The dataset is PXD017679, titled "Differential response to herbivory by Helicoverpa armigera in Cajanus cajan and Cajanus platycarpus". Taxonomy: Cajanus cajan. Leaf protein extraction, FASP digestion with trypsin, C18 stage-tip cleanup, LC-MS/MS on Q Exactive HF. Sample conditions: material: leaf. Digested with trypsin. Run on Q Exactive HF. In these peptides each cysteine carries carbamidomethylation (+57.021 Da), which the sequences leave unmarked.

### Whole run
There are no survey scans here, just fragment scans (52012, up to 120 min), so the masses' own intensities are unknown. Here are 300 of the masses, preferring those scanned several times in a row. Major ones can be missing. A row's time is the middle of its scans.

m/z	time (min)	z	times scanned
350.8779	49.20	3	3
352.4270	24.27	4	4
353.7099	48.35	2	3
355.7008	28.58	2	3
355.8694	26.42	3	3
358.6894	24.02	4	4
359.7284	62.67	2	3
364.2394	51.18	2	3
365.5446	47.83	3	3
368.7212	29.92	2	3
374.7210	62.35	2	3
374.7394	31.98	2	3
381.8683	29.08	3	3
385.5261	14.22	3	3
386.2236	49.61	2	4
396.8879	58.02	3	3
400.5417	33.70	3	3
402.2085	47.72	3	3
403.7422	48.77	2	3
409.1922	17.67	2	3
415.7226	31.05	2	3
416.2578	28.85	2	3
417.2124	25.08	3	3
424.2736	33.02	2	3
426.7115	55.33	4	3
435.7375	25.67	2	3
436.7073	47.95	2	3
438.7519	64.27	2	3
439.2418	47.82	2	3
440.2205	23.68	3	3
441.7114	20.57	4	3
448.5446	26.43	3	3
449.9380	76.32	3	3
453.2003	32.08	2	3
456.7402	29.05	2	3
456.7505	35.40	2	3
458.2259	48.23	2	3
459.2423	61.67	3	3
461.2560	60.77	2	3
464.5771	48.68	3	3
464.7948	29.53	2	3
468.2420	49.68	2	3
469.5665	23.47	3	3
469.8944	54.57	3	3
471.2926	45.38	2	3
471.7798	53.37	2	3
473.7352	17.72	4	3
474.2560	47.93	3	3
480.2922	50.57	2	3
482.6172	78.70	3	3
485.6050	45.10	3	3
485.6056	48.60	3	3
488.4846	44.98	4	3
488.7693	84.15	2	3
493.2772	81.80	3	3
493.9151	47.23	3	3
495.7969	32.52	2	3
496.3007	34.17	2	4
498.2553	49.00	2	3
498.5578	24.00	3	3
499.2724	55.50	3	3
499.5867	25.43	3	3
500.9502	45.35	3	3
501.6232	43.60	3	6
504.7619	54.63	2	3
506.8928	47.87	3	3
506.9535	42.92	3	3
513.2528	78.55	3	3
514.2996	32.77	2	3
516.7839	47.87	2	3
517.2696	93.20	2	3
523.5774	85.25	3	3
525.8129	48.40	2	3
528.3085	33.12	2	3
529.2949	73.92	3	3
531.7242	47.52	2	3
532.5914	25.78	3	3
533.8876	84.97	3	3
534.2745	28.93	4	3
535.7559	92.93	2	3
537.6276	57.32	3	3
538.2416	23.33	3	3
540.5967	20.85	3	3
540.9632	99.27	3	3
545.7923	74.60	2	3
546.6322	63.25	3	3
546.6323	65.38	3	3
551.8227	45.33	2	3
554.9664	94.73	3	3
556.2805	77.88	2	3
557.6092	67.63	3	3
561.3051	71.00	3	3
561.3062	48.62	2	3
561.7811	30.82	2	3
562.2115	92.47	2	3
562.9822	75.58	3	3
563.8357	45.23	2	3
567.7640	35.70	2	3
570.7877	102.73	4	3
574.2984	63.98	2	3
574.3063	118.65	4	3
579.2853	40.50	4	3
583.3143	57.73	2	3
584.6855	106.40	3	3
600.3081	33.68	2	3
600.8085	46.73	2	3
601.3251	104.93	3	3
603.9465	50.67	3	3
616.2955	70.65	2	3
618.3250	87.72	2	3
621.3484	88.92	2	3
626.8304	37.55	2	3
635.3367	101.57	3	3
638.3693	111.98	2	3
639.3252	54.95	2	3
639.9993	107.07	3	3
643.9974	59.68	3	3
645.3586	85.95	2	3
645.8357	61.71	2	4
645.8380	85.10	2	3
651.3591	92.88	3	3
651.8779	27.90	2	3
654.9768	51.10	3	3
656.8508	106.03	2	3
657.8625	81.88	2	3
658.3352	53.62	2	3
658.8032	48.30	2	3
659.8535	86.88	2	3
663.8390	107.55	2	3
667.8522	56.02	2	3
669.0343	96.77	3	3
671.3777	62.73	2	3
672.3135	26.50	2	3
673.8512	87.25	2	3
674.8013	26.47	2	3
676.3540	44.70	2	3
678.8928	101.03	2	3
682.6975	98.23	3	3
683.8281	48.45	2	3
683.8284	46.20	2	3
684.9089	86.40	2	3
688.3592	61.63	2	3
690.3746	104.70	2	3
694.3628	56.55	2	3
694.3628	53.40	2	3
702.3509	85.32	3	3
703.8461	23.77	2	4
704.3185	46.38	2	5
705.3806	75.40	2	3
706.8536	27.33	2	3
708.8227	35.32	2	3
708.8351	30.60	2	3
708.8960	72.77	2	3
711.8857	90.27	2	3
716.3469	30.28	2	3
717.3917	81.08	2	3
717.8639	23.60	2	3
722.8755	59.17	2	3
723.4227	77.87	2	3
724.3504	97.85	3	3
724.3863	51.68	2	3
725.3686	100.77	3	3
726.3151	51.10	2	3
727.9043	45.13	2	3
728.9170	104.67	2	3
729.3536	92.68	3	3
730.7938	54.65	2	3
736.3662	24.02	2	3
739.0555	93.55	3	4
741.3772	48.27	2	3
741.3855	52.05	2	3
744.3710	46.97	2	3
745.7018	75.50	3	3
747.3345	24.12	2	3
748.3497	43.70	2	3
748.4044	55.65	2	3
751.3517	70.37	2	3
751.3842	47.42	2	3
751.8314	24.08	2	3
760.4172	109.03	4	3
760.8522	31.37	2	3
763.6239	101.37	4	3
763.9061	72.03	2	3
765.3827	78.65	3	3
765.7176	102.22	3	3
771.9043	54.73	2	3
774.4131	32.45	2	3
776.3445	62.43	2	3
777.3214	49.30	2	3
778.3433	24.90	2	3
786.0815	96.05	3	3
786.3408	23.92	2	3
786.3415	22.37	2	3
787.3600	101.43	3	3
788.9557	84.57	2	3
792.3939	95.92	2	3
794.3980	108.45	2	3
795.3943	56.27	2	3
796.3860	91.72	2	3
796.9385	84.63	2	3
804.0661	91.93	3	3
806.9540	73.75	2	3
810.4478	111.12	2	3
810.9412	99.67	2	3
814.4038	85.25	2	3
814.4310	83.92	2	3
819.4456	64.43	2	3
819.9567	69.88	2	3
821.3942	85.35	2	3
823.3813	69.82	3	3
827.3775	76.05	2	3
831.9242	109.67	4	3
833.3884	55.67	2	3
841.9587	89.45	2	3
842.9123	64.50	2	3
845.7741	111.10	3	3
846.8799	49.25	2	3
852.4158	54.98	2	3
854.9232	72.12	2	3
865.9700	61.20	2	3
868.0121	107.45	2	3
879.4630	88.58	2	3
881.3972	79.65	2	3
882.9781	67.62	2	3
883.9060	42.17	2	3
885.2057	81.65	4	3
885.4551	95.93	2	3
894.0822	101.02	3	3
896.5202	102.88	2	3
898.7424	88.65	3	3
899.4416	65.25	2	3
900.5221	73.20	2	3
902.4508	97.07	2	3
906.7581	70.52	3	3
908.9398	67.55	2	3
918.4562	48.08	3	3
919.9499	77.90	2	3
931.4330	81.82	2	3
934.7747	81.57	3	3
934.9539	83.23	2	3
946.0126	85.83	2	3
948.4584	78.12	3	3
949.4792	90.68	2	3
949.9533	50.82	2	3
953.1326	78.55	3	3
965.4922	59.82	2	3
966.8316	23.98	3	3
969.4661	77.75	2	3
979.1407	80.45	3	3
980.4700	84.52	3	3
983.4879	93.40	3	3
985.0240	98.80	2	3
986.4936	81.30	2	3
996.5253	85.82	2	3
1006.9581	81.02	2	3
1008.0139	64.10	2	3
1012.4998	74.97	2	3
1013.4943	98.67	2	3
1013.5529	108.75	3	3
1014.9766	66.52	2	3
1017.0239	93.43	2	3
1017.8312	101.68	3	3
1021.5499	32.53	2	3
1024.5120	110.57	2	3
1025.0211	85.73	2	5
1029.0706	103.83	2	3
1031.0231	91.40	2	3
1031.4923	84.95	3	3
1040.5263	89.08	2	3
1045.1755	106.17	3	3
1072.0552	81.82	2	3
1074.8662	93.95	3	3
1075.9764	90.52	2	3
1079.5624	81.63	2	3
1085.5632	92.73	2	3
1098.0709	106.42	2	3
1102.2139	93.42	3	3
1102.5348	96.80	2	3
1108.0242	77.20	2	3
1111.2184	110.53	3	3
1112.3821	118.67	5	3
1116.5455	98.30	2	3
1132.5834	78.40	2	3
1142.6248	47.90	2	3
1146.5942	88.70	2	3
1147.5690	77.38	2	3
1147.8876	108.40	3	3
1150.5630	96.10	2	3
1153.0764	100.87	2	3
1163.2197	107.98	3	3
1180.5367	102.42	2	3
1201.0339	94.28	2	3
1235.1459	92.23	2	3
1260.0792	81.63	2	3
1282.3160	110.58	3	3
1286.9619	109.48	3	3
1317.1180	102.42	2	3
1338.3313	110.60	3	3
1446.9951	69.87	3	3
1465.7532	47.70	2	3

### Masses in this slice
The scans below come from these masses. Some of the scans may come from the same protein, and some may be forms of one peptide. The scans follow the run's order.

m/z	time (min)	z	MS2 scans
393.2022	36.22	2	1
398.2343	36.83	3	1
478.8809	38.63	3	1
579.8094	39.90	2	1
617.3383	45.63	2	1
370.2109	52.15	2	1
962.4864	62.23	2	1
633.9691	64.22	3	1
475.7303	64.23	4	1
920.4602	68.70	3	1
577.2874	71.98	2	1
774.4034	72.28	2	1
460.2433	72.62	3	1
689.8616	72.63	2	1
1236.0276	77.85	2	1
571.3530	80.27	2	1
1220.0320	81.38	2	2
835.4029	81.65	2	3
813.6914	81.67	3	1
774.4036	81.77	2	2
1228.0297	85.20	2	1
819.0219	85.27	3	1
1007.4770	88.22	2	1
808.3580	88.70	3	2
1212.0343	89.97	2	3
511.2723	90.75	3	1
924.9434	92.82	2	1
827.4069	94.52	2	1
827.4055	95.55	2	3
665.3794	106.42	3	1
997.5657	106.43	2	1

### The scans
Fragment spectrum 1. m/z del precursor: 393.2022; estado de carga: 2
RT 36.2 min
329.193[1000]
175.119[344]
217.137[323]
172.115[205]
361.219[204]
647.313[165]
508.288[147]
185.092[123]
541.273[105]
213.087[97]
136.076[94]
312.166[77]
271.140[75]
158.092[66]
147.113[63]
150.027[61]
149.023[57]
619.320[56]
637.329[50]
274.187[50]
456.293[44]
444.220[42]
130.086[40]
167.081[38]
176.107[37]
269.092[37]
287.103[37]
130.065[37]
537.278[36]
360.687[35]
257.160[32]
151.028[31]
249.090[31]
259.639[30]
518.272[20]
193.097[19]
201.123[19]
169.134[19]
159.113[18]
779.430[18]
Interpreted peaks: 175.119 = y1 +R | 329.193 = y3 +PG | 444.220 = y4 +D | 541.273 = y5 +P | 271.140 = y5^2+ | 158.092 = y1-17 | 312.166 = y3-17 | 637.329 = y6-17 | 217.137 = a2 | 185.092 = int. PD-28 | 213.087 = int. PD
Proposed peptide: MLPDPGR
Conf.: likely

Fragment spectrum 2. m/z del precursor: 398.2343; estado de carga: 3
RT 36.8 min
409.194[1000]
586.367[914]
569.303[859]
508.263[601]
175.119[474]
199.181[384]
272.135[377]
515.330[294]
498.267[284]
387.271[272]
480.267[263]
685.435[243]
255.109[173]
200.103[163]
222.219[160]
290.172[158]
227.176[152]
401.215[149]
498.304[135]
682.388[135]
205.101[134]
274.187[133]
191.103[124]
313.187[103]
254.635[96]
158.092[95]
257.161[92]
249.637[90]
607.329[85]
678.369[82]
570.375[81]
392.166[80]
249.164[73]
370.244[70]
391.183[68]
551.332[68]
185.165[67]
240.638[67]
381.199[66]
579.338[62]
Interpreted peaks: 175.119 = y1 +R | 274.187 = y2 +V | 387.271 = y3 +L | 515.330 = y4 +Q | 586.367 = y5 +A | 685.435 = y6 +V | 272.135 = b2 +DR | 409.194 = b3 +H | 205.101 = b3^2+ | 508.263 = b4 +V | 254.635 = b4^2+ | 607.329 = b5 +V | 678.369 = b6 +A | 158.092 = y1-17 | 257.161 = y2-17 | 370.244 = y3-17 | 498.304 = y4-17 | 255.109 = b2-17 | 391.183 = b3-18 | 392.166 = b3-17 | 381.199 = a3 | 480.267 = a4 | 579.338 = a5 | 200.103 = int. AQ | 313.187 = int. AQL
Proposed peptide: DRHVVAQLVR
Conf.: confident

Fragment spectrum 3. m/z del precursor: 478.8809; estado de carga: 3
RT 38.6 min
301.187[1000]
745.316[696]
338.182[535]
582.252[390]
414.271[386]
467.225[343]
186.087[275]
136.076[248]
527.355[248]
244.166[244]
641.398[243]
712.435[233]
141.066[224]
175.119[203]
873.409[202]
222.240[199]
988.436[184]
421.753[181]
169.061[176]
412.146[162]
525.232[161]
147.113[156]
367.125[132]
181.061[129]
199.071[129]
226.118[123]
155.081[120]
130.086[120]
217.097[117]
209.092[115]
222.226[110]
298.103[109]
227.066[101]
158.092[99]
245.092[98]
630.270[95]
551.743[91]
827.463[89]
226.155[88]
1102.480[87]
Interpreted peaks: 175.119 = y1 +R | 338.182 = y2 +Y | 467.225 = y3 +E | 582.252 = y4 +D | 745.316 = y5 +Y | 873.409 = y6 +K | 988.436 = y7 +D | 1102.480 = y8 +N | 551.743 = y8^2+ | 186.087 = b2 +AN | 169.061 = b2-17 | 158.092 = a2 | 136.076 = imm(Y)
Proposed peptide: ANFNDKYDEYR
Conf.: confident
Likely also present: EDANIIGPK, 2+, precursor 478.76. Ions: 147.113 = y1 | 244.166 = y2 | 301.187 = y3 | 414.271 = y4 | 527.355 = y5 | 641.398 = y6 | 712.435 = y7 | 827.463 = y8

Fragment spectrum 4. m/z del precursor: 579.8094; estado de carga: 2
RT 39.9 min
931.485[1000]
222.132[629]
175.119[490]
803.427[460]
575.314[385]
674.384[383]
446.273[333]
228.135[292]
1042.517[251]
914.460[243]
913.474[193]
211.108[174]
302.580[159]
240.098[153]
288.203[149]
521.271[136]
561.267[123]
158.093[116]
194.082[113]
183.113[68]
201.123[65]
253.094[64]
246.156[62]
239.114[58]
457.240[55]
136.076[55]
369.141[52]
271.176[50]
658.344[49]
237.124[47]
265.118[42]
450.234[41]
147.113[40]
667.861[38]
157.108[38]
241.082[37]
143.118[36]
Interpreted peaks: 175.119 = y1 +R | 246.156 = y2 +A | 446.273 = y4 +SL | 575.314 = y5 +E | 674.384 = y6 +V | 803.427 = y7 +E | 931.485 = y8 +Q | 228.135 = b2 +VQ | 157.108 = y1-18 | 158.093 = y1-17 | 914.460 = y8-17 | 457.240 = y8-18^2+ | 1042.517 = y9-17 | 521.271 = y9-18^2+ | 211.108 = b2-17 | 183.113 = int. SL-18 | 201.123 = int. SL
Proposed peptide: VQQEVESLAR
Conf.: confident

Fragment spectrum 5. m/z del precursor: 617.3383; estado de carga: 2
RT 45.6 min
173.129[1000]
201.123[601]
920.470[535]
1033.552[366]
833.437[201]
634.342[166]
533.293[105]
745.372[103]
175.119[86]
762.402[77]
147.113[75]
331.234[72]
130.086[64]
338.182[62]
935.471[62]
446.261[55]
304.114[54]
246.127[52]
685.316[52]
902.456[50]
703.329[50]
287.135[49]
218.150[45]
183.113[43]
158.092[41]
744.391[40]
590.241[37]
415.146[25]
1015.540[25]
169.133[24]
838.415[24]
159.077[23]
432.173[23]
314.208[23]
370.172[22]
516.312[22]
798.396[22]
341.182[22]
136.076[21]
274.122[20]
Interpreted peaks: 147.113 = y1 +K | 218.150 = y2 +A | 331.234 = y3 +L | 446.261 = y4 +D | 533.293 = y5 +S | 634.342 = y6 +T | 762.402 = y7 +Q | 833.437 = y8 +A | 920.470 = y9 +S | 1033.552 = y10 +I | 201.123 = b2 +TV | 314.208 = b3 +I | 130.086 = y1-17 | 744.391 = y7-18 | 745.372 = y7-17 | 902.456 = y9-18 | 1015.540 = y10-18 | 183.113 = b2-18 | 173.129 = a2 | 159.077 = int. SA | 287.135 = int. SAQ | 304.114 = int. TSD | 432.173 = int. QTSD
Proposed peptide: TVISAQTSDLAK
Conf.: confident

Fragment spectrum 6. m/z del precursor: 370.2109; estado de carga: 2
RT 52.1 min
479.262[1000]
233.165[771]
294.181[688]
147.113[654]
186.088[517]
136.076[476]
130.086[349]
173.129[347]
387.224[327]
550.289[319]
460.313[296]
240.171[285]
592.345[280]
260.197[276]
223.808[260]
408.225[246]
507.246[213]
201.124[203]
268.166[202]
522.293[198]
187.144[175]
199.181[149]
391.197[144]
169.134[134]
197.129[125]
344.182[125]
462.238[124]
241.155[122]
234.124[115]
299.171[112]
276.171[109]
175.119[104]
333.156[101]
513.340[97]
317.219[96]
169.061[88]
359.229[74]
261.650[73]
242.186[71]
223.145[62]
Interpreted peaks: 147.113 = y1 +K | 408.225 = y4 +FGG | 592.345 = y6 +AL | 479.262 = b4 | 130.086 = y1-17 | 391.197 = y4-17
Proposed peptide: FALFGGK
Conf.: possible

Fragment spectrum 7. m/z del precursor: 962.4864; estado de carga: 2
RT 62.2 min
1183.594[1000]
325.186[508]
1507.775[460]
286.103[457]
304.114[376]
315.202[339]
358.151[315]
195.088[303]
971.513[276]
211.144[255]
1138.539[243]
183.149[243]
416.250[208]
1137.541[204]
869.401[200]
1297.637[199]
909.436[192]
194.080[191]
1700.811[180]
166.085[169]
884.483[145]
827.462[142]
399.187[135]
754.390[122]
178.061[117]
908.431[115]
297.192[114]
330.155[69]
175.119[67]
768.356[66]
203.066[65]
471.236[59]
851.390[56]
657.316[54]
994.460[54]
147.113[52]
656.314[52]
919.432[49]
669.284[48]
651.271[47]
Interpreted peaks: 147.113 = y1 +K | 315.202 = y3 +PA | 416.250 = y4 +T | 827.462 = y8 | 884.483 = y9 +G | 971.513 = y10 +S | 1183.594 = y12 +PD | 1297.637 = y13 +N | 1507.775 = y15 +PL | 754.390 = y15^2+ | 203.066 = b2 +SD | 304.114 = b3 +T | 297.192 = y3-18 | 286.103 = b3-18 | 399.187 = b4-18 | 183.149 = int. LP-28 | 211.144 = int. LP | 325.186 = int. PLN
Proposed peptide: SDTLPLNPDSGPSQVTPAK
Conf.: confident

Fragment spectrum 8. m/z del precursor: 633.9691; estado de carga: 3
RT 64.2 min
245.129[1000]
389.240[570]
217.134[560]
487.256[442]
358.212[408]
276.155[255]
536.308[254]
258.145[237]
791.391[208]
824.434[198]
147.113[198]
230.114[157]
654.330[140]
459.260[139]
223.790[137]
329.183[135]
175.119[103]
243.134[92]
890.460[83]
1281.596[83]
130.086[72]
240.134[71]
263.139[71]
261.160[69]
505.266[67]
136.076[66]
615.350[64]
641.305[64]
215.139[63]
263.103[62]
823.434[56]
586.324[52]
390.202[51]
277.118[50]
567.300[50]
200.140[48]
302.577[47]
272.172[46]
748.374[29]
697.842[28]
Interpreted peaks: 175.119 = y1 +R | 272.172 = y2 +P | 567.300 = y5 +GTH | 654.330 = y6 +S | 791.391 = y7 +H | 890.460 = y8 +V | 1281.596 = y11 +DFE | 641.305 = y11^2+ | 697.842 = y12^2+ +I | 748.374 = y13^2+ +T
Proposed peptide: AAFDTIDFEVHSGTHPR
Conf.: probable

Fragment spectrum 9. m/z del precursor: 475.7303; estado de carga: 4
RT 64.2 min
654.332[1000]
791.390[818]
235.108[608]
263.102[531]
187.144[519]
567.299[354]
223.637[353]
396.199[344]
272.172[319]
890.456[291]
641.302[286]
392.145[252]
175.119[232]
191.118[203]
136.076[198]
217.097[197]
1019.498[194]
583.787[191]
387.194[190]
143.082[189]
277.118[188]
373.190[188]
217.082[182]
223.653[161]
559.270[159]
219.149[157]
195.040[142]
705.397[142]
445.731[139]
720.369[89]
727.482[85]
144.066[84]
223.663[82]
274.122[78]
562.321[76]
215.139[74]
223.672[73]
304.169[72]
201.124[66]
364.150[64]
The same neutral mass as scan 8, in a different charge state and at about the same time. Recurring here: scan 8's y1, y2, y5, y6, y7, y8 and y11^2+.
Interpreted peaks: 175.119 = y1 +R | 272.172 = y2 +P | 567.299 = y5 +GTH | 654.332 = y6 +S | 791.390 = y7 +H | 396.199 = y7^2+ | 890.456 = y8 +V | 445.731 = y8^2+ | 1019.498 = y9 +E | 583.787 = y10^2+ +F | 641.302 = y11^2+ +D | 143.082 = b2 +AA | 387.194 = y7-18^2+ | 187.144 = int. TI-28 | 215.139 = int. TI | 217.082 = int. DT | 235.108 = int. FD-28 | 263.102 = int. FD | 277.118 = int. FE | 364.150 = int. FDT | 392.145 = int. DFE
Proposed peptide: AAFDTIDFEVHSGTHPR
Conf.: confident

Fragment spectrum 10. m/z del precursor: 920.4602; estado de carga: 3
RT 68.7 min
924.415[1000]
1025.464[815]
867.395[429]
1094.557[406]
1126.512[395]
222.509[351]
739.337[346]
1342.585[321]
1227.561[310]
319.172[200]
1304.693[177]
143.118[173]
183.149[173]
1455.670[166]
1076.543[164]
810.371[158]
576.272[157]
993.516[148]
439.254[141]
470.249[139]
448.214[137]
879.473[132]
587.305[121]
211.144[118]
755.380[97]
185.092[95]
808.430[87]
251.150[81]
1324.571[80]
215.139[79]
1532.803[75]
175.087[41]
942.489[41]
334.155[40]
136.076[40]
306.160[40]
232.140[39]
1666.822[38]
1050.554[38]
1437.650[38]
Interpreted peaks: 232.140 = y2 +GR | 319.172 = y3 +S | 448.214 = y4 +E | 576.272 = y5 +Q | 739.337 = y6 +Y | 810.371 = y7 +A | 867.395 = y8 +G | 924.415 = y9 +G | 1025.464 = y10 +T | 1126.512 = y11 +T | 1227.561 = y12 +T | 1342.585 = y13 +D | 1455.670 = y14 +L | 808.430 = b8 | 879.473 = b9 +A | 993.516 = b10 +N | 1094.557 = b11 +T | 1304.693 = b13 +PI | 1532.803 = b15 +LD | 1324.571 = y13-18 | 1437.650 = y14-18 | 1076.543 = b11-18 | 587.305 = b12-18^2+ | 143.118 = a2 | 183.149 = int. PI-28 | 211.144 = int. PI | 251.150 = int. LH | 439.254 = int. PILD | 136.076 = imm(Y)
Proposed peptide: GISTQALHANTPILDTTTGGAYQESGR
Conf.: confident

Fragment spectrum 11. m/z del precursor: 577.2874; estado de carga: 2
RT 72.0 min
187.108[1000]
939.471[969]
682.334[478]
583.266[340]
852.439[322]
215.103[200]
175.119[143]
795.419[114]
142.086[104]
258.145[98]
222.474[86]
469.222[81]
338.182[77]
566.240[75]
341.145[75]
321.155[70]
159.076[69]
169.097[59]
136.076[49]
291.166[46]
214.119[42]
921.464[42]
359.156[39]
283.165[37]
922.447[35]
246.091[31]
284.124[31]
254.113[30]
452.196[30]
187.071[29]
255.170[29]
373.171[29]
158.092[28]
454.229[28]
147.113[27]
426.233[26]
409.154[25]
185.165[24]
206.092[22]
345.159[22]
Interpreted peaks: 175.119 = y1 +R | 338.182 = y2 +Y | 469.222 = y3 +M | 583.266 = y4 +N | 682.334 = y5 +V | 795.419 = y6 +L | 852.439 = y7 +G | 939.471 = y8 +S | 215.103 = b2 +DV | 359.156 = b4 +SG | 158.092 = y1-17 | 321.155 = y2-17 | 452.196 = y3-17 | 566.240 = y4-17 | 921.464 = y8-18 | 922.447 = y8-17 | 284.124 = b3-18 | 341.145 = b4-18 | 454.229 = b5-18 | 187.108 = a2 | 214.119 = int. VN | 246.091 = int. NM | 258.145 = int. SGL | 345.159 = int. VNM | 409.154 = int. NMY | 136.076 = imm(Y)
Proposed peptide: DVSGLVNMYR
Conf.: confident

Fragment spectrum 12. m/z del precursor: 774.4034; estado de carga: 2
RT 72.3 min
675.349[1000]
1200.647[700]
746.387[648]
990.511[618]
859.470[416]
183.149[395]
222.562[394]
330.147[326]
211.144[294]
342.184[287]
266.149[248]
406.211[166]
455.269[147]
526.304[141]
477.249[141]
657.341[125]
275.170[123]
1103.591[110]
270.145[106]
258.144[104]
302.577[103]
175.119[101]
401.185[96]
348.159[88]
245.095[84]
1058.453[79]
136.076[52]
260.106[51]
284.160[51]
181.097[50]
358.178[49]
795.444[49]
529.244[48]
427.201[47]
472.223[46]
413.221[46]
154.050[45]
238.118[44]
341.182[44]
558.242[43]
Interpreted peaks: 275.170 = y2 +QK | 406.211 = y3 +M | 477.249 = y4 +A | 675.349 = y6 +PT | 746.387 = y7 +A | 859.470 = y8 +I | 990.511 = y9 +M | 1103.591 = y10 +I | 1200.647 = y11 +P | 348.159 = b3 +ISM(+15.99) | 258.144 = y2-17 | 657.341 = y6-18 | 284.160 = b3-64 | 330.147 = b3-18 | 427.201 = b4-18 | 183.149 = int. PI-28 | 211.144 = int. PI | 245.095 = int. M(+15.99)P | 260.106 = int. MQ | 270.145 = int. APT | 341.182 = int. APTA | 342.184 = int. PIM | 358.178 = int. M(+15.99)PI | 401.185 = int. PTAM | 413.221 = int. MIAP | 455.269 = int. PIMI | 526.304 = int. PIMIA | 529.244 = int. PTAMQ
Proposed peptide: ISM(+15.99)PIMIAPTAMQK
Conf.: confident

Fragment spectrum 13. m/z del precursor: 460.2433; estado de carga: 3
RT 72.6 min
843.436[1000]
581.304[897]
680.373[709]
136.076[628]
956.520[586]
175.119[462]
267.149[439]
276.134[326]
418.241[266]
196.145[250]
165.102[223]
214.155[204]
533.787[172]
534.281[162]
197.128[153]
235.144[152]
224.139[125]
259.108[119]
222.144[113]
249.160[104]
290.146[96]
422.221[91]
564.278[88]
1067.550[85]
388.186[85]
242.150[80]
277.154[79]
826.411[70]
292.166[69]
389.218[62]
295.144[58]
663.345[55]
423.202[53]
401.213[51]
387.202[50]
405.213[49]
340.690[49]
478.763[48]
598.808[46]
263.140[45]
Interpreted peaks: 175.119 = y1 +R | 290.146 = y2 +D | 418.241 = y3 +K | 581.304 = y4 +Y | 680.373 = y5 +V | 340.690 = y5^2+ | 843.436 = y6 +Y | 422.221 = y6^2+ | 956.520 = y7 +L | 478.763 = y7^2+ | 295.144 = b2 +FF | 423.202 = b3 +Q | 401.213 = y3-17 | 564.278 = y4-17 | 663.345 = y5-17 | 826.411 = y6-17 | 1067.550 = y8-17 | 533.787 = y8-18^2+ | 534.281 = y8-17^2+ | 267.149 = a2 | 214.155 = int. QL-28 | 235.144 = int. YV-28 | 242.150 = int. QL | 249.160 = int. LY-28 | 263.140 = int. YV | 276.134 = int. FQ | 277.154 = int. LY | 292.166 = int. YK | 389.218 = int. FQL | 405.213 = int. QLY | 136.076 = imm(Y)
Proposed peptide: FFQLYVYKDR
Conf.: confident

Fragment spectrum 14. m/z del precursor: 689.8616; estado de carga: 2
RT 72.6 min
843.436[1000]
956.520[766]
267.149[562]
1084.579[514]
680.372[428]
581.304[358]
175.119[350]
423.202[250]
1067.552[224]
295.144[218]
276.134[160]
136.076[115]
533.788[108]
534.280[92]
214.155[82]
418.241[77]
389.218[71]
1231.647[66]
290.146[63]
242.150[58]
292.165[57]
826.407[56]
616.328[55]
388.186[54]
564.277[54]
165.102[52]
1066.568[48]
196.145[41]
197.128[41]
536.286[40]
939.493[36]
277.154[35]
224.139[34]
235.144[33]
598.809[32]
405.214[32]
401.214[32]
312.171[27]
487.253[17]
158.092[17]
Same neutral mass as scan 13, at another charge and at about the same time. Shared peaks include scan 13's b3, y1, y2, y3, y4, y5, y6 and y7.
Interpreted peaks: 175.119 = y1 +R | 290.146 = y2 +D | 418.241 = y3 +K | 581.304 = y4 +Y | 680.372 = y5 +V | 843.436 = y6 +Y | 956.520 = y7 +L | 1084.579 = y8 +Q | 1231.647 = y9 +F | 616.328 = y9^2+ | 295.144 = b2 +FF | 423.202 = b3 +Q | 536.286 = b4 +L | 158.092 = y1-17 | 401.214 = y3-17 | 564.277 = y4-17 | 826.407 = y6-17 | 939.493 = y7-17 | 1066.568 = y8-18 | 1067.552 = y8-17 | 533.788 = y8-18^2+ | 534.280 = y8-17^2+ | 267.149 = a2 | 214.155 = int. QL-28 | 242.150 = int. QL | 276.134 = int. FQ | 277.154 = int. LY | 292.165 = int. YK | 389.218 = int. FQL | 405.214 = int. QLY | 136.076 = imm(Y)
Proposed peptide: FFQLYVYKDR
Conf.: confident

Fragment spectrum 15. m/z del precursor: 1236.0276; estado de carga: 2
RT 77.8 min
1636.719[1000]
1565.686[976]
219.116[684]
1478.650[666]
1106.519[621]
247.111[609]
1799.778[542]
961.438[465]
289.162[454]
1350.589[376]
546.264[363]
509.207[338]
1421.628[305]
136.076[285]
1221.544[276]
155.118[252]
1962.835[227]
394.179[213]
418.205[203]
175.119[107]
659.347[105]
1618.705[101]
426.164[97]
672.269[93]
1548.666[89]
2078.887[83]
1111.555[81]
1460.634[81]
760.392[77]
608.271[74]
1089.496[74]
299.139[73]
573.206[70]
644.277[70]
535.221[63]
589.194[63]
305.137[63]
Interpreted peaks: 175.119 = y1 +R | 289.162 = y2 +N | 418.205 = y3 +E | 546.264 = y4 +Q | 659.347 = y5 +L | 760.392 = y6 +T | 1106.519 = y8 +QW(+31.99) | 1221.544 = y9 +D | 1350.589 = y10 +E | 1421.628 = y11 +A | 1478.650 = y12 +G | 1565.686 = y13 +S | 1636.719 = y14 +A | 1799.778 = y15 +Y | 1962.835 = y16 +Y | 247.111 = b2 +M(+15.99)V | 394.179 = b3 +F | 509.207 = b4 +D | 672.269 = b5 +Y | 961.438 = y7-17 | 1089.496 = y8-17 | 1460.634 = y12-18 | 1548.666 = y13-17 | 1618.705 = y14-18 | 608.271 = b5-64 | 219.116 = a2 | 644.277 = a5 | 426.164 = int. FDY | 136.076 = imm(Y)
Proposed peptide: M(+15.99)VFDYYASGAEDQW(+31.99)TLQENR
Conf.: probable

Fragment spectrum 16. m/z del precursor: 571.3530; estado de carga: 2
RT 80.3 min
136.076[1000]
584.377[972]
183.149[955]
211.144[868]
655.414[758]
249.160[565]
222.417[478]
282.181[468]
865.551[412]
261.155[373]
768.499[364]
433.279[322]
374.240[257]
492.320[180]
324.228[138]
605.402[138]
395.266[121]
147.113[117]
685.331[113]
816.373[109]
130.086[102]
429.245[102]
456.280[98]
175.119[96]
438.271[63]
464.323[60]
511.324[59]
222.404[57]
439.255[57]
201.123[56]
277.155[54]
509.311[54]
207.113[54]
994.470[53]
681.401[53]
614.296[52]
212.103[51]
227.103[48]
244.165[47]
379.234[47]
Interpreted peaks: 147.113 = y1 +K | 261.155 = y2 +N | 374.240 = y3 +I | 584.377 = y5 +PI | 655.414 = y6 +A | 768.499 = y7 +L | 865.551 = y8 +P | 433.279 = y8^2+ | 277.155 = b2 +LY | 130.086 = y1-17 | 249.160 = a2 | 183.149 = int. PL-28 | 211.144 = int. PL | 282.181 = int. PLA | 324.228 = int. PII | 379.234 = int. PLAP | 395.266 = int. LAPI | 438.271 = int. PIIN | 492.320 = int. PLAPI | 605.402 = int. PLAPII | 136.076 = imm(Y)
Proposed peptide: LYPLAPIINK
Conf.: confident

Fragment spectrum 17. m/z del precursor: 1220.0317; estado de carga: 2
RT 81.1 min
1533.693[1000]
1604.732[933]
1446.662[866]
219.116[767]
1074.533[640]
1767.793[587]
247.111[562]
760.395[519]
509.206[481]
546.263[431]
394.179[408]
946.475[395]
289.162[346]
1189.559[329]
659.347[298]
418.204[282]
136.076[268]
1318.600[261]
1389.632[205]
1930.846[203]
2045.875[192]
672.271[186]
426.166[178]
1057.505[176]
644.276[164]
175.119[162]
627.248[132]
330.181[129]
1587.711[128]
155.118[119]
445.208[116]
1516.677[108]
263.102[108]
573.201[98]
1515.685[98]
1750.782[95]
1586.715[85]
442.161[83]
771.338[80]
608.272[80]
Relative to scan 15, this peptide measures about 31.99 Da lighter. Shared peaks include that scan's b4, b5, y1, y2, y3, y4, y5 and y6. Moved by the same mass: that scan's y8 to 1074.533, y9 to 1189.559, y10 to 1318.600, y11 to 1389.632, y12 to 1446.662.
Interpreted peaks: 175.119 = y1 +R | 289.162 = y2 +N | 418.204 = y3 +E | 546.263 = y4 +Q | 659.347 = y5 +L | 760.395 = y6 +T | 946.475 = y7 +W | 1074.533 = y8 +Q | 1189.559 = y9 +D | 1318.600 = y10 +E | 1389.632 = y11 +A | 1446.662 = y12 +G | 1533.693 = y13 +S | 1604.732 = y14 +A | 1767.793 = y15 +Y | 1930.846 = y16 +Y | 2045.875 = y17 +D | 247.111 = b2 +M(+15.99)V | 394.179 = b3 +F | 509.206 = b4 +D | 672.271 = b5 +Y | 1057.505 = y8-17 | 1515.685 = y13-18 | 1516.677 = y13-17 | 1586.715 = y14-18 | 1587.711 = y14-17 | 330.181 = b3-64 | 445.208 = b4-64 | 608.272 = b5-64 | 771.338 = b6-64 | 219.116 = a2 | 644.276 = a5 | 263.102 = int. FD | 426.166 = int. FDY | 442.161 = int. DYY | 136.076 = imm(Y)
Proposed peptide: M(+15.99)VFDYYASGAEDQWTLQENR
Conf.: confident

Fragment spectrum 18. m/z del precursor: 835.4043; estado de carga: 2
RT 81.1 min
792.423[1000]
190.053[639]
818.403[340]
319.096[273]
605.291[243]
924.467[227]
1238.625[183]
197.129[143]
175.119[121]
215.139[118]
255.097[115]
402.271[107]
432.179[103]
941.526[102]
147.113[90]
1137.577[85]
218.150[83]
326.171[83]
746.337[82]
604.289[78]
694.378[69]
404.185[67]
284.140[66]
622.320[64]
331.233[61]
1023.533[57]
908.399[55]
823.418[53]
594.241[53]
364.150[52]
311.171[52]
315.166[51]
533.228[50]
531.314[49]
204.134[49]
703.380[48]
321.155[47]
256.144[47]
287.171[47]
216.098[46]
Interpreted peaks: 147.113 = y1 +K | 218.150 = y2 +A | 331.233 = y3 +I | 402.271 = y4 +A | 531.314 = y5 +E | 694.378 = y6 +Y | 823.418 = y7 +E | 924.467 = y8 +T | 1023.533 = y9 +V | 1137.577 = y10 +N | 1238.625 = y11 +T | 190.053 = b1 +(+42.01)-M(+15.99) | 319.096 = b2 +E | 432.179 = b3 +I | 533.228 = b4 +T | 746.337 = b6 +NV | 255.097 = b2-64 | 404.185 = a3 | 197.129 = int. IT-18 | 215.139 = int. IT | 216.098 = int. TN | 315.166 = int. TNV | 364.150 = int. YEA
Proposed peptide: (+42.01)-M(+15.99)EITNVTEYEAIAK
Conf.: confident

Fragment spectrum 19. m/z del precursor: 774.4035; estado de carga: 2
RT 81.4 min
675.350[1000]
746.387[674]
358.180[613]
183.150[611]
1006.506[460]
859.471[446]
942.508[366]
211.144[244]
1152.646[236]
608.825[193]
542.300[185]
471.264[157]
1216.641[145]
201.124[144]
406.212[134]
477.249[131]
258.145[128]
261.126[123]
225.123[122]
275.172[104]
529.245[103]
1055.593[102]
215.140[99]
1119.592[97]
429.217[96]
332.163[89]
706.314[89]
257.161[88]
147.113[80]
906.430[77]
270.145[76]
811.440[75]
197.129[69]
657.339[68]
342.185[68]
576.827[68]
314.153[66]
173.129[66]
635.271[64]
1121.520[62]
The same precursor as scan 12, but 9 min later. A modification may sit on another residue here, which would move the fragments between the two sites. Recurring here: that scan's y2, y3, y4, y6, y7 and y8.
Interpreted peaks: 147.113 = y1 +K | 275.172 = y2 +Q | 406.212 = y3 +M | 477.249 = y4 +A | 675.350 = y6 +PT | 746.387 = y7 +A | 859.471 = y8 +I | 1006.506 = y9 +M(+15.99) | 1119.592 = y10 +I | 1216.641 = y11 +P | 608.825 = y11^2+ | 201.124 = b2 +IS | 332.163 = b3 +M | 429.217 = b4 +P | 542.300 = b5 +I | 257.161 = y2-18 | 258.145 = y2-17 | 657.339 = y6-18 | 942.508 = y9-64 | 1055.593 = y10-64 | 1152.646 = y11-64 | 576.827 = y11-64^2+ | 314.153 = b3-18 | 173.129 = a2 | 183.150 = int. PI-28 | 211.144 = int. PI | 261.126 = int. IM(+15.99) | 270.145 = int. APT | 342.185 = int. MPI | 358.180 = int. PIM(+15.99) | 471.264 = int. PIM(+15.99)I | 529.245 = int. PTAMQ
Proposed peptide: ISMPIM(+15.99)IAPTAMQK
Conf.: confident

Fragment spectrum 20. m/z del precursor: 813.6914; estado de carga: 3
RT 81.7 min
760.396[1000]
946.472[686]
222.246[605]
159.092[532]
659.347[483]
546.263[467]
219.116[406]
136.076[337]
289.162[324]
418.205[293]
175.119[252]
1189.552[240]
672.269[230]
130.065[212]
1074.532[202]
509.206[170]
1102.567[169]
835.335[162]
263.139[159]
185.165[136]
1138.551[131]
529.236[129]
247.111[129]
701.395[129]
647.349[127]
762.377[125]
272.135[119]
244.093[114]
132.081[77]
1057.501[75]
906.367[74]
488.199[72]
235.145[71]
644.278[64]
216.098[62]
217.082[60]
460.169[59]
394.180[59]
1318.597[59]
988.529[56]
Same neutral mass as scan 17, at another charge. The peaks in common include scan 17's y3, y4, y5, y6, y7, y8, y9 and y10.
Interpreted peaks: 175.119 = y1 +R | 289.162 = y2 +N | 418.205 = y3 +E | 546.263 = y4 +Q | 659.347 = y5 +L | 760.396 = y6 +T | 946.472 = y7 +W | 1074.532 = y8 +Q | 1189.552 = y9 +D | 1318.597 = y10 +E | 247.111 = b2 +M(+15.99)V | 394.180 = b3 +F | 509.206 = b4 +D | 672.269 = b5 +Y | 835.335 = b6 +Y | 906.367 = b7 +A | 272.135 = y2-17 | 529.236 = y4-17 | 1057.501 = y8-17 | 219.116 = a2 | 644.278 = a5 | 216.098 = int. ASG | 244.093 = int. DQ | 136.076 = imm(Y) | 159.092 = imm(W)
Proposed peptide: M(+15.99)VFDYYASGAEDQWTLQENR
Conf.: confident

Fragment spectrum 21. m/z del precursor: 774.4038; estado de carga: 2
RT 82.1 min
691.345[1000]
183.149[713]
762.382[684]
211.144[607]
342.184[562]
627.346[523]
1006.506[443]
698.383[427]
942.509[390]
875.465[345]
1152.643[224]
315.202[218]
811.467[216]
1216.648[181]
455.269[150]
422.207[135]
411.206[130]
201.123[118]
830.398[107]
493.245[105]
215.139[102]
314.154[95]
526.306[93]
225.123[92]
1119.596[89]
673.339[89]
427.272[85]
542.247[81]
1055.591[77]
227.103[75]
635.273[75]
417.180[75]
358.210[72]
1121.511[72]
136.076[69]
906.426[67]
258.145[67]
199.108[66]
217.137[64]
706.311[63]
Same precursor as scan 19. A modification may sit on another residue here, which would move the fragments between the two sites. The peaks in common include that scan's b2, y9, y10 and y11.
Interpreted peaks: 422.207 = y3 +M(+15.99)QK | 493.245 = y4 +A | 691.345 = y6 +PT | 762.382 = y7 +A | 875.465 = y8 +I | 1006.506 = y9 +M | 1119.596 = y10 +I | 1216.648 = y11 +P | 201.123 = b2 +IS | 673.339 = b6 | 258.145 = y2-17 | 358.210 = y3-64 | 627.346 = y6-64 | 698.383 = y7-64 | 811.467 = y8-64 | 942.509 = y9-64 | 1055.591 = y10-64 | 1152.643 = y11-64 | 314.154 = b3-18 | 411.206 = b4-18 | 342.184 = int. MPI | 417.180 = int. PTAM(+15.99) | 455.269 = int. PIMI | 526.306 = int. PIMIA
Proposed peptide: ISMPIMIAPTAM(+15.99)QK
Conf.: confident

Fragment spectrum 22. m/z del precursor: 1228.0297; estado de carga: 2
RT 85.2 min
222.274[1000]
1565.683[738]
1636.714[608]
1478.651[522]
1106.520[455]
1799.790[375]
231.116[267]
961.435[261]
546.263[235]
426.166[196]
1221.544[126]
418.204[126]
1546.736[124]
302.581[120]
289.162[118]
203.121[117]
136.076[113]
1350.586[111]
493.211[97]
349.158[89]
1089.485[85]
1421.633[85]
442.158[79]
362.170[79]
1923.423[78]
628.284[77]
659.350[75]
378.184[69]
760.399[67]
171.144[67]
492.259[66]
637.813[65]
Against scan 15, the neutral mass is about 16.00 Da lighter. Shared peaks include that scan's y8, y9, y10, y11, y12, y13, y14 and y15. Shifted by that mass: scan 15's b2 to 231.116, b3 to 378.184, b4 to 493.211.
Interpreted peaks: 289.162 = y2 +NR | 418.204 = y3 +E | 546.263 = y4 +Q | 659.350 = y5 +L | 760.399 = y6 +T | 1106.520 = y8 +QW(+31.99) | 1221.544 = y9 +D | 1350.586 = y10 +E | 1421.633 = y11 +A | 1478.651 = y12 +G | 1565.683 = y13 +S | 1636.714 = y14 +A | 1799.790 = y15 +Y | 231.116 = b2 +MV | 378.184 = b3 +F | 493.211 = b4 +D | 961.435 = y7-17 | 1089.485 = y8-17 | 203.121 = a2 | 362.170 = int. VFD | 426.166 = int. FDY | 442.158 = int. DYY | 136.076 = imm(Y)
Proposed peptide: MVFDYYASGAEDQW(+31.99)TLQENR
Conf.: probable

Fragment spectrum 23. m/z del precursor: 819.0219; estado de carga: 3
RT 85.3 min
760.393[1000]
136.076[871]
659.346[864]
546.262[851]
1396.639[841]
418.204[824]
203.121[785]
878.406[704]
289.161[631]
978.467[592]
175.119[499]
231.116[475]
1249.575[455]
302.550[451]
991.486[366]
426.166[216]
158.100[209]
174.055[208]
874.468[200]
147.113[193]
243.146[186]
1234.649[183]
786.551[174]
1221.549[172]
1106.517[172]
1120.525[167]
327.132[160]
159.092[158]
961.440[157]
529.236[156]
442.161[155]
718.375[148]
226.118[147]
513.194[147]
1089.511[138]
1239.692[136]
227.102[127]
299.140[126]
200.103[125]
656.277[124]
The same neutral mass as scan 22, at another charge and at about the same time. Recurring here: scan 22's b2, y2, y3, y4, y5, y6, y8 and y9.
Interpreted peaks: 175.119 = y1 +R | 289.161 = y2 +N | 418.204 = y3 +E | 546.262 = y4 +Q | 659.346 = y5 +L | 760.393 = y6 +T | 978.467 = y7 +W(+31.99) | 1106.517 = y8 +Q | 1221.549 = y9 +D | 231.116 = b2 +MV | 656.277 = b5 +FDY | 529.236 = y4-17 | 961.440 = y7-17 | 203.121 = a2 | 299.140 = int. YY-28 | 327.132 = int. YY | 426.166 = int. FDY | 442.161 = int. DYY | 513.194 = int. DYYA | 136.076 = imm(Y) | 159.092 = imm(W)
Proposed peptide: MVFDYYASGAEDQW(+31.99)TLQENR
Conf.: probable

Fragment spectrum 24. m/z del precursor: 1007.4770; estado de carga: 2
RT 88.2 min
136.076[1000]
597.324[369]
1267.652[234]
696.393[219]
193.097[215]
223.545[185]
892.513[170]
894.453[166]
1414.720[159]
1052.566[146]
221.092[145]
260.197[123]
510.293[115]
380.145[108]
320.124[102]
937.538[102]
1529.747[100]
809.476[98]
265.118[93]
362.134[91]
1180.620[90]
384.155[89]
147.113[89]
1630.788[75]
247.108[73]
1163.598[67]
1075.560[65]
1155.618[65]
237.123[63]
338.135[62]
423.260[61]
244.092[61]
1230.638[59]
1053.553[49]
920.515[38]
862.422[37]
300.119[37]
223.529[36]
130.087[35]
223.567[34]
Interpreted peaks: 147.113 = y1 +K | 260.197 = y2 +L | 423.260 = y3 +Y | 510.293 = y4 +S | 597.324 = y5 +S | 696.393 = y6 +V | 809.476 = y7 +I | 937.538 = y8 +Q | 1052.566 = y9 +D | 1180.620 = y10 +Q | 1267.652 = y11 +S | 1414.720 = y12 +F | 1529.747 = y13 +D | 1630.788 = y14 +T | 221.092 = b2 +GY | 384.155 = b3 +Y | 130.087 = y1-17 | 920.515 = y8-17 | 1163.598 = y10-17 | 193.097 = a2 | 237.123 = int. YT-28 | 244.092 = int. QD | 247.108 = int. YT-18 | 265.118 = int. YT | 320.124 = int. SSY-18 | 338.135 = int. SSY | 362.134 = int. YTD-18 | 380.145 = int. YTD | 136.076 = imm(Y)
Proposed peptide: GYYTDFSQDQIVSSYLK
Conf.: confident

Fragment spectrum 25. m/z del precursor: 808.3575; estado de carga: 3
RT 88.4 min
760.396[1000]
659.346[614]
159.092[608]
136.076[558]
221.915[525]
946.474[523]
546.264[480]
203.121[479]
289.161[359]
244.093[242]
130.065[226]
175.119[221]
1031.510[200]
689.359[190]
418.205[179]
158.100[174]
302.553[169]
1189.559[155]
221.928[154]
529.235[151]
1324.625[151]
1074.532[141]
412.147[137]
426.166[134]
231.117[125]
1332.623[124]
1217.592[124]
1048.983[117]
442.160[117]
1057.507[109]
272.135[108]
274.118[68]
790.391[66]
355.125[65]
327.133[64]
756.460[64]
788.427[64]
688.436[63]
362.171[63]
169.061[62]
Against scan 17, the neutral mass is about 16.00 Da lighter. The peaks in common include that scan's y2, y3, y4, y5, y6, y7, y8 and y9. Moved by the same mass: that scan's b2 to 231.117.
Interpreted peaks: 175.119 = y1 +R | 289.161 = y2 +N | 418.205 = y3 +E | 546.264 = y4 +Q | 659.346 = y5 +L | 760.396 = y6 +T | 946.474 = y7 +W | 1074.532 = y8 +Q | 1189.559 = y9 +D | 231.117 = b2 +MV | 272.135 = y2-17 | 529.235 = y4-17 | 1057.507 = y8-17 | 203.121 = a2 | 244.093 = int. DQ | 327.133 = int. YY | 362.171 = int. VFD | 426.166 = int. FDY | 442.160 = int. DYY | 136.076 = imm(Y) | 159.092 = imm(W)
Proposed peptide: MVFDYYASGAEDQWTLQENR
Conf.: confident

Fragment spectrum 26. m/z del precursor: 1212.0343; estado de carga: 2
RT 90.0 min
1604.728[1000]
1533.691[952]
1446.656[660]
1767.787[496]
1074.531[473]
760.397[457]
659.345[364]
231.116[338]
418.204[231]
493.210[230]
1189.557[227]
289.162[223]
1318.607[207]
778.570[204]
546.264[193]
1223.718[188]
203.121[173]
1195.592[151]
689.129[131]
The same neutral mass as scan 25, at another charge, but 2 min later. Shared peaks include scan 25's b2, y2, y3, y4, y5, y6, y8 and y9.
Interpreted peaks: 289.162 = y2 +NR | 418.204 = y3 +E | 546.264 = y4 +Q | 659.345 = y5 +L | 760.397 = y6 +T | 1074.531 = y8 +QW | 1189.557 = y9 +D | 1318.607 = y10 +E | 1446.656 = y12 +GA | 1533.691 = y13 +S | 1604.728 = y14 +A | 1767.787 = y15 +Y | 231.116 = b2 +MV | 493.210 = b4 +FD | 203.121 = a2
Proposed peptide: MVFDYYASGAEDQWTLQENR
Conf.: confident

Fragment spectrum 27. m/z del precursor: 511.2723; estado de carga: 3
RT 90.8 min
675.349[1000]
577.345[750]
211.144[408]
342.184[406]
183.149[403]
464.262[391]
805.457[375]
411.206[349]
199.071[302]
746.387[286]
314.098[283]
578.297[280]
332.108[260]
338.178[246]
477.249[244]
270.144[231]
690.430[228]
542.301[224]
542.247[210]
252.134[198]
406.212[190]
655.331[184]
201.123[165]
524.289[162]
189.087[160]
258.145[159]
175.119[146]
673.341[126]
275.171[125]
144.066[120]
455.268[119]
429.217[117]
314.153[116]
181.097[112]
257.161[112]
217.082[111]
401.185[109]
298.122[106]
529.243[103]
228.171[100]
Against scan 12, the neutral mass is about 16.00 Da lighter. Recurring here: that scan's y2, y3, y4, y6 and y7.
Interpreted peaks: 275.171 = y2 +QK | 406.212 = y3 +M | 477.249 = y4 +A | 578.297 = y5 +T | 675.349 = y6 +P | 338.178 = y6^2+ | 746.387 = y7 +A | 201.123 = b2 +IS | 429.217 = b4 +MP | 542.301 = b5 +I | 673.341 = b6 +M | 257.161 = y2-18 | 258.145 = y2-17 | 314.153 = b3-18 | 411.206 = b4-18 | 524.289 = b5-18 | 655.331 = b6-18 | 183.149 = int. PI-28 | 211.144 = int. PI | 252.134 = int. APT-18 | 270.144 = int. APT | 342.184 = int. MPI | 401.185 = int. PTAM | 455.268 = int. PIMI | 529.243 = int. PTAMQ
Proposed peptide: ISMPIMIAPTAMQK
Conf.: confident
Likely also present: DTDILAAFR, 2+, precursor 511.27. Ions: 175.119 = y1 | 217.082 = b2 | 332.108 = b3 | 464.262 = y4 | 577.345 = y5 | 690.430 = y6 | 805.457 = y7

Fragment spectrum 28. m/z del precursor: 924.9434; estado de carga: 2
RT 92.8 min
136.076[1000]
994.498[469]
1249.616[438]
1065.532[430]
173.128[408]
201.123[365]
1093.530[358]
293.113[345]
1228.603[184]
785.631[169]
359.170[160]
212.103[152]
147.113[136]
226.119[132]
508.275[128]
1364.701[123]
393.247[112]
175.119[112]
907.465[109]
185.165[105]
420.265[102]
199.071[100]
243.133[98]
Interpreted peaks: 147.113 = y1 +K | 393.247 = y3 +FV | 508.275 = y4 +D | 907.465 = y7 +WNV | 994.498 = y8 +S | 1065.532 = y9 +A | 1228.603 = y10 +Y | 201.123 = b2 +SL | 173.128 = a2 | 293.113 = int. YE | 136.076 = imm(Y)
Proposed peptide: SLYEQYASWNVDFVK
Conf.: confident

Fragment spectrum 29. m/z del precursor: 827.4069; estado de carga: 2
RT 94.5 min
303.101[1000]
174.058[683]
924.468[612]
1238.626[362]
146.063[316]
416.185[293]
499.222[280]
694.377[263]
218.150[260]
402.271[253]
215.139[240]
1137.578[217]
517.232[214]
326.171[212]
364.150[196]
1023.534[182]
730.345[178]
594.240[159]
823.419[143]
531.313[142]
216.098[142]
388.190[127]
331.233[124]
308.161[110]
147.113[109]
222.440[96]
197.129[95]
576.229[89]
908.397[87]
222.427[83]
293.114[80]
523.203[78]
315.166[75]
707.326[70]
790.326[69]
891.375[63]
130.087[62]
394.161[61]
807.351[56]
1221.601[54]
Compared with scan 18, the neutral mass is about 15.99 Da lighter. Shared peaks include that scan's y4, y5, y6, y7, y8, y9, y10 and y11. Moved by the same mass: that scan's b1 to 174.058, b2 to 303.101, b3 to 416.185, b4 to 517.232, b6 to 730.345.
Interpreted peaks: 147.113 = y1 +K | 218.150 = y2 +A | 331.233 = y3 +I | 402.271 = y4 +A | 531.313 = y5 +E | 694.377 = y6 +Y | 823.419 = y7 +E | 924.468 = y8 +T | 1023.534 = y9 +V | 1137.578 = y10 +N | 1238.626 = y11 +T | 174.058 = b1 +(+42.01)-M | 303.101 = b2 +E | 416.185 = b3 +I | 517.232 = b4 +T | 730.345 = b6 +NV | 130.087 = y1-17 | 1221.601 = y11-17 | 499.222 = b4-18 | 146.063 = a1 | 388.190 = a3 | 197.129 = int. IT-18 | 215.139 = int. IT | 216.098 = int. TN | 293.114 = int. EY | 315.166 = int. TNV | 364.150 = int. YEA | 394.161 = int. TEY | 523.203 = int. TEYE
Proposed peptide: (+42.01)-MEITNVTEYEAIAK
Conf.: confident

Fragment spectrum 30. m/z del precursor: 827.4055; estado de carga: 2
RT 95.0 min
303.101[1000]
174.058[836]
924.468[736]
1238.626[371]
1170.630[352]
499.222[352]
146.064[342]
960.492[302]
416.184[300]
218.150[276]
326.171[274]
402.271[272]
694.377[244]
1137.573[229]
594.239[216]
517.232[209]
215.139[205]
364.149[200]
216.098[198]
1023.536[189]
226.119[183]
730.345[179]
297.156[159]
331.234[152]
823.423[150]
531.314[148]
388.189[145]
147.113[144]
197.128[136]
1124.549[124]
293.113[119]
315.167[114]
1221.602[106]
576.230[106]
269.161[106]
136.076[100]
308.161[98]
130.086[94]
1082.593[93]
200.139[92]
The same precursor as scan 29. The peaks in common include scan 29's y4, y5, y6, y7, y8, y9, y10 and y11.
Interpreted peaks: 147.113 = y1 +K | 218.150 = y2 +A | 331.234 = y3 +I | 402.271 = y4 +A | 531.314 = y5 +E | 694.377 = y6 +Y | 823.423 = y7 +E | 924.468 = y8 +T | 1023.536 = y9 +V | 1137.573 = y10 +N | 1238.626 = y11 +T | 174.058 = b1 +(+42.01)-M | 303.101 = b2 +E | 416.184 = b3 +I | 517.232 = b4 +T | 730.345 = b6 +NV | 130.086 = y1-17 | 200.139 = y2-18 | 1221.602 = y11-17 | 499.222 = b4-18 | 146.064 = a1 | 388.189 = a3 | 197.128 = int. IT-18 | 215.139 = int. IT | 216.098 = int. TN | 293.113 = int. EY | 297.156 = int. TNV-18 | 315.167 = int. TNV | 364.149 = int. YEA | 136.076 = imm(Y)
Proposed peptide: (+42.01)-MEITNVTEYEAIAK
Conf.: confident

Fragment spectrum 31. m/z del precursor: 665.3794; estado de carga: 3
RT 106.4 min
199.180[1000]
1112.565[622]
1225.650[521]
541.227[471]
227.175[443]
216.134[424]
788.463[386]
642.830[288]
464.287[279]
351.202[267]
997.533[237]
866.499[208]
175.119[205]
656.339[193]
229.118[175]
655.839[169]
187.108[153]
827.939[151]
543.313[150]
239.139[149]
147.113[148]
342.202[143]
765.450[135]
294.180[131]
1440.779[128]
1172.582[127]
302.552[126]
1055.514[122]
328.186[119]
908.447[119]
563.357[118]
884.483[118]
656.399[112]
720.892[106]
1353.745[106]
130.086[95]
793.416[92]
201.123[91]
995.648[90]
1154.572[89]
Interpreted peaks: 147.113 = y1 +K | 294.180 = y2 +F | 351.202 = y3 +G | 464.287 = y4 +L | 563.357 = y5 +V | 765.450 = y7 +TT | 866.499 = y8 +T | 997.533 = y9 +M | 1112.565 = y10 +D | 1225.650 = y11 +I | 1353.745 = y12 +K | 1440.779 = y13 +S | 720.892 = y13^2+ | 827.939 = y15^2+ +DV | 884.483 = y16^2+ +I | 227.175 = b2 +IL | 130.086 = y1-17 | 199.180 = a2 | 187.108 = int. VS | 201.123 = int. TV | 216.134 = int. SK | 229.118 = int. ID | 328.186 = int. IDV | 342.202 = int. LID
Proposed peptide: ILIDVSKIDMTTTVLGFK
Conf.: confident

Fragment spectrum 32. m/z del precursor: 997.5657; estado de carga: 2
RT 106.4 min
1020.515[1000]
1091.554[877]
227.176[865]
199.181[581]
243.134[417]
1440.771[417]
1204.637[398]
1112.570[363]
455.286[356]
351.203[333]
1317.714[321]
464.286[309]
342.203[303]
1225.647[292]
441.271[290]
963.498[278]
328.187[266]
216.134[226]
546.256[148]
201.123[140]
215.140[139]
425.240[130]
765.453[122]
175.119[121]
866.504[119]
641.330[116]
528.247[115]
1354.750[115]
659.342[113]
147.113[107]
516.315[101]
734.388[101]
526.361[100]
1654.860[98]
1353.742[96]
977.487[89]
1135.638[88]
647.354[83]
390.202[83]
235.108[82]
Same neutral mass as scan 31, at another charge and at about the same time. The peaks in common include scan 31's y3, y4, y7, y8, y10, y11, y12 and y13.
Interpreted peaks: 147.113 = y1 +K | 351.203 = y3 +GF | 464.286 = y4 +L | 765.453 = y7 +TTV | 866.504 = y8 +T | 1112.570 = y10 +DM | 1225.647 = y11 +I | 1353.742 = y12 +K | 1440.771 = y13 +S | 1654.860 = y15 +DV | 227.176 = b2 +IL | 455.286 = b4 +ID | 199.181 = a2 | 328.187 = int. IDV | 342.203 = int. LID | 441.271 = int. LIDV | 1354.750 = y12 M+1
Proposed peptide: ILIDVSKIDMTTTVLGFK
Conf.: confident
Likely also present: ELFSSILLAGGTASMQQLK, 2+, precursor 997.53. Ions: 243.134 = b2 | 390.202 = b3 | 516.315 = y4 | 647.354 = y5 | 734.388 = y6 | 963.498 = y9 | 1020.515 = y10 | 1091.554 = y11 | 1204.637 = y12 | 1317.714 = y13

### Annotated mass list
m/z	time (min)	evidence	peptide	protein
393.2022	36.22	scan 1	MLPDPGR (uncertain)	Alpha-galactosidase (A0A151U8X5), if the peptide is right
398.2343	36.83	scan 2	DRHVVAQLVR	(S)-2-hydroxy-acid oxidase (A0A151SW34)
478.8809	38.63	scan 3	ANFNDKYDEYR	60S ribosomal protein L7a (A0A151TMV9)
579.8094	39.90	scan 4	VQQEVESLAR	glutamate formimidoyltransferase (A0A151TAG7)
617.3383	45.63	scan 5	TVISAQTSDLAK	Alpha-galactosidase (A0A151U8X5)
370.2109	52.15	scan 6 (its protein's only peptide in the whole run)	FALFGGK (uncertain)	WD repeat-containing protein 74 (A0A151UCQ9), if the peptide is right (rests on one peptide)
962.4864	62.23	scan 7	SDTLPLNPDSGPSQVTPAK	glutamate formimidoyltransferase (A0A151TAG7)
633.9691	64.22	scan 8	AAFDTIDFEVHSGTHPR	glutamate formimidoyltransferase (A0A151TAG7)
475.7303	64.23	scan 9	AAFDTIDFEVHSGTHPR	glutamate formimidoyltransferase (A0A151TAG7)
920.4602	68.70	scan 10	GISTQALHANTPILDTTTGGAYQESGR	Alpha-galactosidase (A0A151U8X5)
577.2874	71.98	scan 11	DVSGLVNMYR	Alpha-galactosidase (A0A151U8X5)
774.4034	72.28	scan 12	ISM(+15.99)PIMIAPTAMQK	(S)-2-hydroxy-acid oxidase (A0A151SW34)
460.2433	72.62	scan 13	FFQLYVYKDR	(S)-2-hydroxy-acid oxidase (A0A151SW34)
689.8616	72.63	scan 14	FFQLYVYKDR	(S)-2-hydroxy-acid oxidase (A0A151SW34)
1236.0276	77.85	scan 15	M(+15.99)VFDYYASGAEDQW(+31.99)TLQENR	(S)-2-hydroxy-acid oxidase (A0A151SW34)
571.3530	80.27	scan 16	LYPLAPIINK	glutamate formimidoyltransferase (A0A151TAG7)
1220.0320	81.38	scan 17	M(+15.99)VFDYYASGAEDQWTLQENR	(S)-2-hydroxy-acid oxidase (A0A151SW34)
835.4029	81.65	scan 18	(+42.01)-M(+15.99)EITNVTEYEAIAK	(S)-2-hydroxy-acid oxidase (A0A151SW34)
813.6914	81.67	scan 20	M(+15.99)VFDYYASGAEDQWTLQENR	(S)-2-hydroxy-acid oxidase (A0A151SW34)
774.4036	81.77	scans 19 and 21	ISMPIMIAPTAM(+15.99)QK	(S)-2-hydroxy-acid oxidase (A0A151SW34)
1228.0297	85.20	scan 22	MVFDYYASGAEDQW(+31.99)TLQENR	(S)-2-hydroxy-acid oxidase (A0A151SW34)
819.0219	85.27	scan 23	MVFDYYASGAEDQW(+31.99)TLQENR	(S)-2-hydroxy-acid oxidase (A0A151SW34)
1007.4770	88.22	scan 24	GYYTDFSQDQIVSSYLK	glutamate formimidoyltransferase (A0A151TAG7)
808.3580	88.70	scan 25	MVFDYYASGAEDQWTLQENR	(S)-2-hydroxy-acid oxidase (A0A151SW34)
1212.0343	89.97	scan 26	MVFDYYASGAEDQWTLQENR	(S)-2-hydroxy-acid oxidase (A0A151SW34)
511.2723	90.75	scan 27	ISMPIMIAPTAMQK	(S)-2-hydroxy-acid oxidase (A0A151SW34)
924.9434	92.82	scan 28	SLYEQYASWNVDFVK	Alpha-galactosidase (A0A151U8X5)
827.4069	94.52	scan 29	(+42.01)-MEITNVTEYEAIAK	(S)-2-hydroxy-acid oxidase (A0A151SW34)
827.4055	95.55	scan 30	(+42.01)-MEITNVTEYEAIAK	(S)-2-hydroxy-acid oxidase (A0A151SW34)
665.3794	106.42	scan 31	ILIDVSKIDMTTTVLGFK	(S)-2-hydroxy-acid oxidase (A0A151SW34)
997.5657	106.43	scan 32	ILIDVSKIDMTTTVLGFK	(S)-2-hydroxy-acid oxidase (A0A151SW34)

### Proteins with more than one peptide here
- Scans 2, 12, 13, 14, 15, 17, 18, 19, 20, 21, 22, 23, 25, 26, 27, 29, 30, 31 and 32: 6 peptides of (S)-2-hydroxy-acid oxidase (KK1_014425, A0A151SW34). These scans cover residues 1-14, 20-39, 51-82 and 125-142 of its 373 residues.
- Scans 4, 7, 8, 9, 16 and 24: 5 peptides of glutamate formimidoyltransferase (KK1_018647, A0A151TAG7). These scans cover residues 31-40, 75-91, 168-186, 258-267 and 276-292 of its 298 residues.
- Scans 5, 10, 11 and 28: 4 peptides of Alpha-galactosidase (KK1_019953, A0A151U8X5). These scans cover residues 143-169, 206-220, 265-274 and 584-595 of its 640 residues. Scan 1 may belong here too.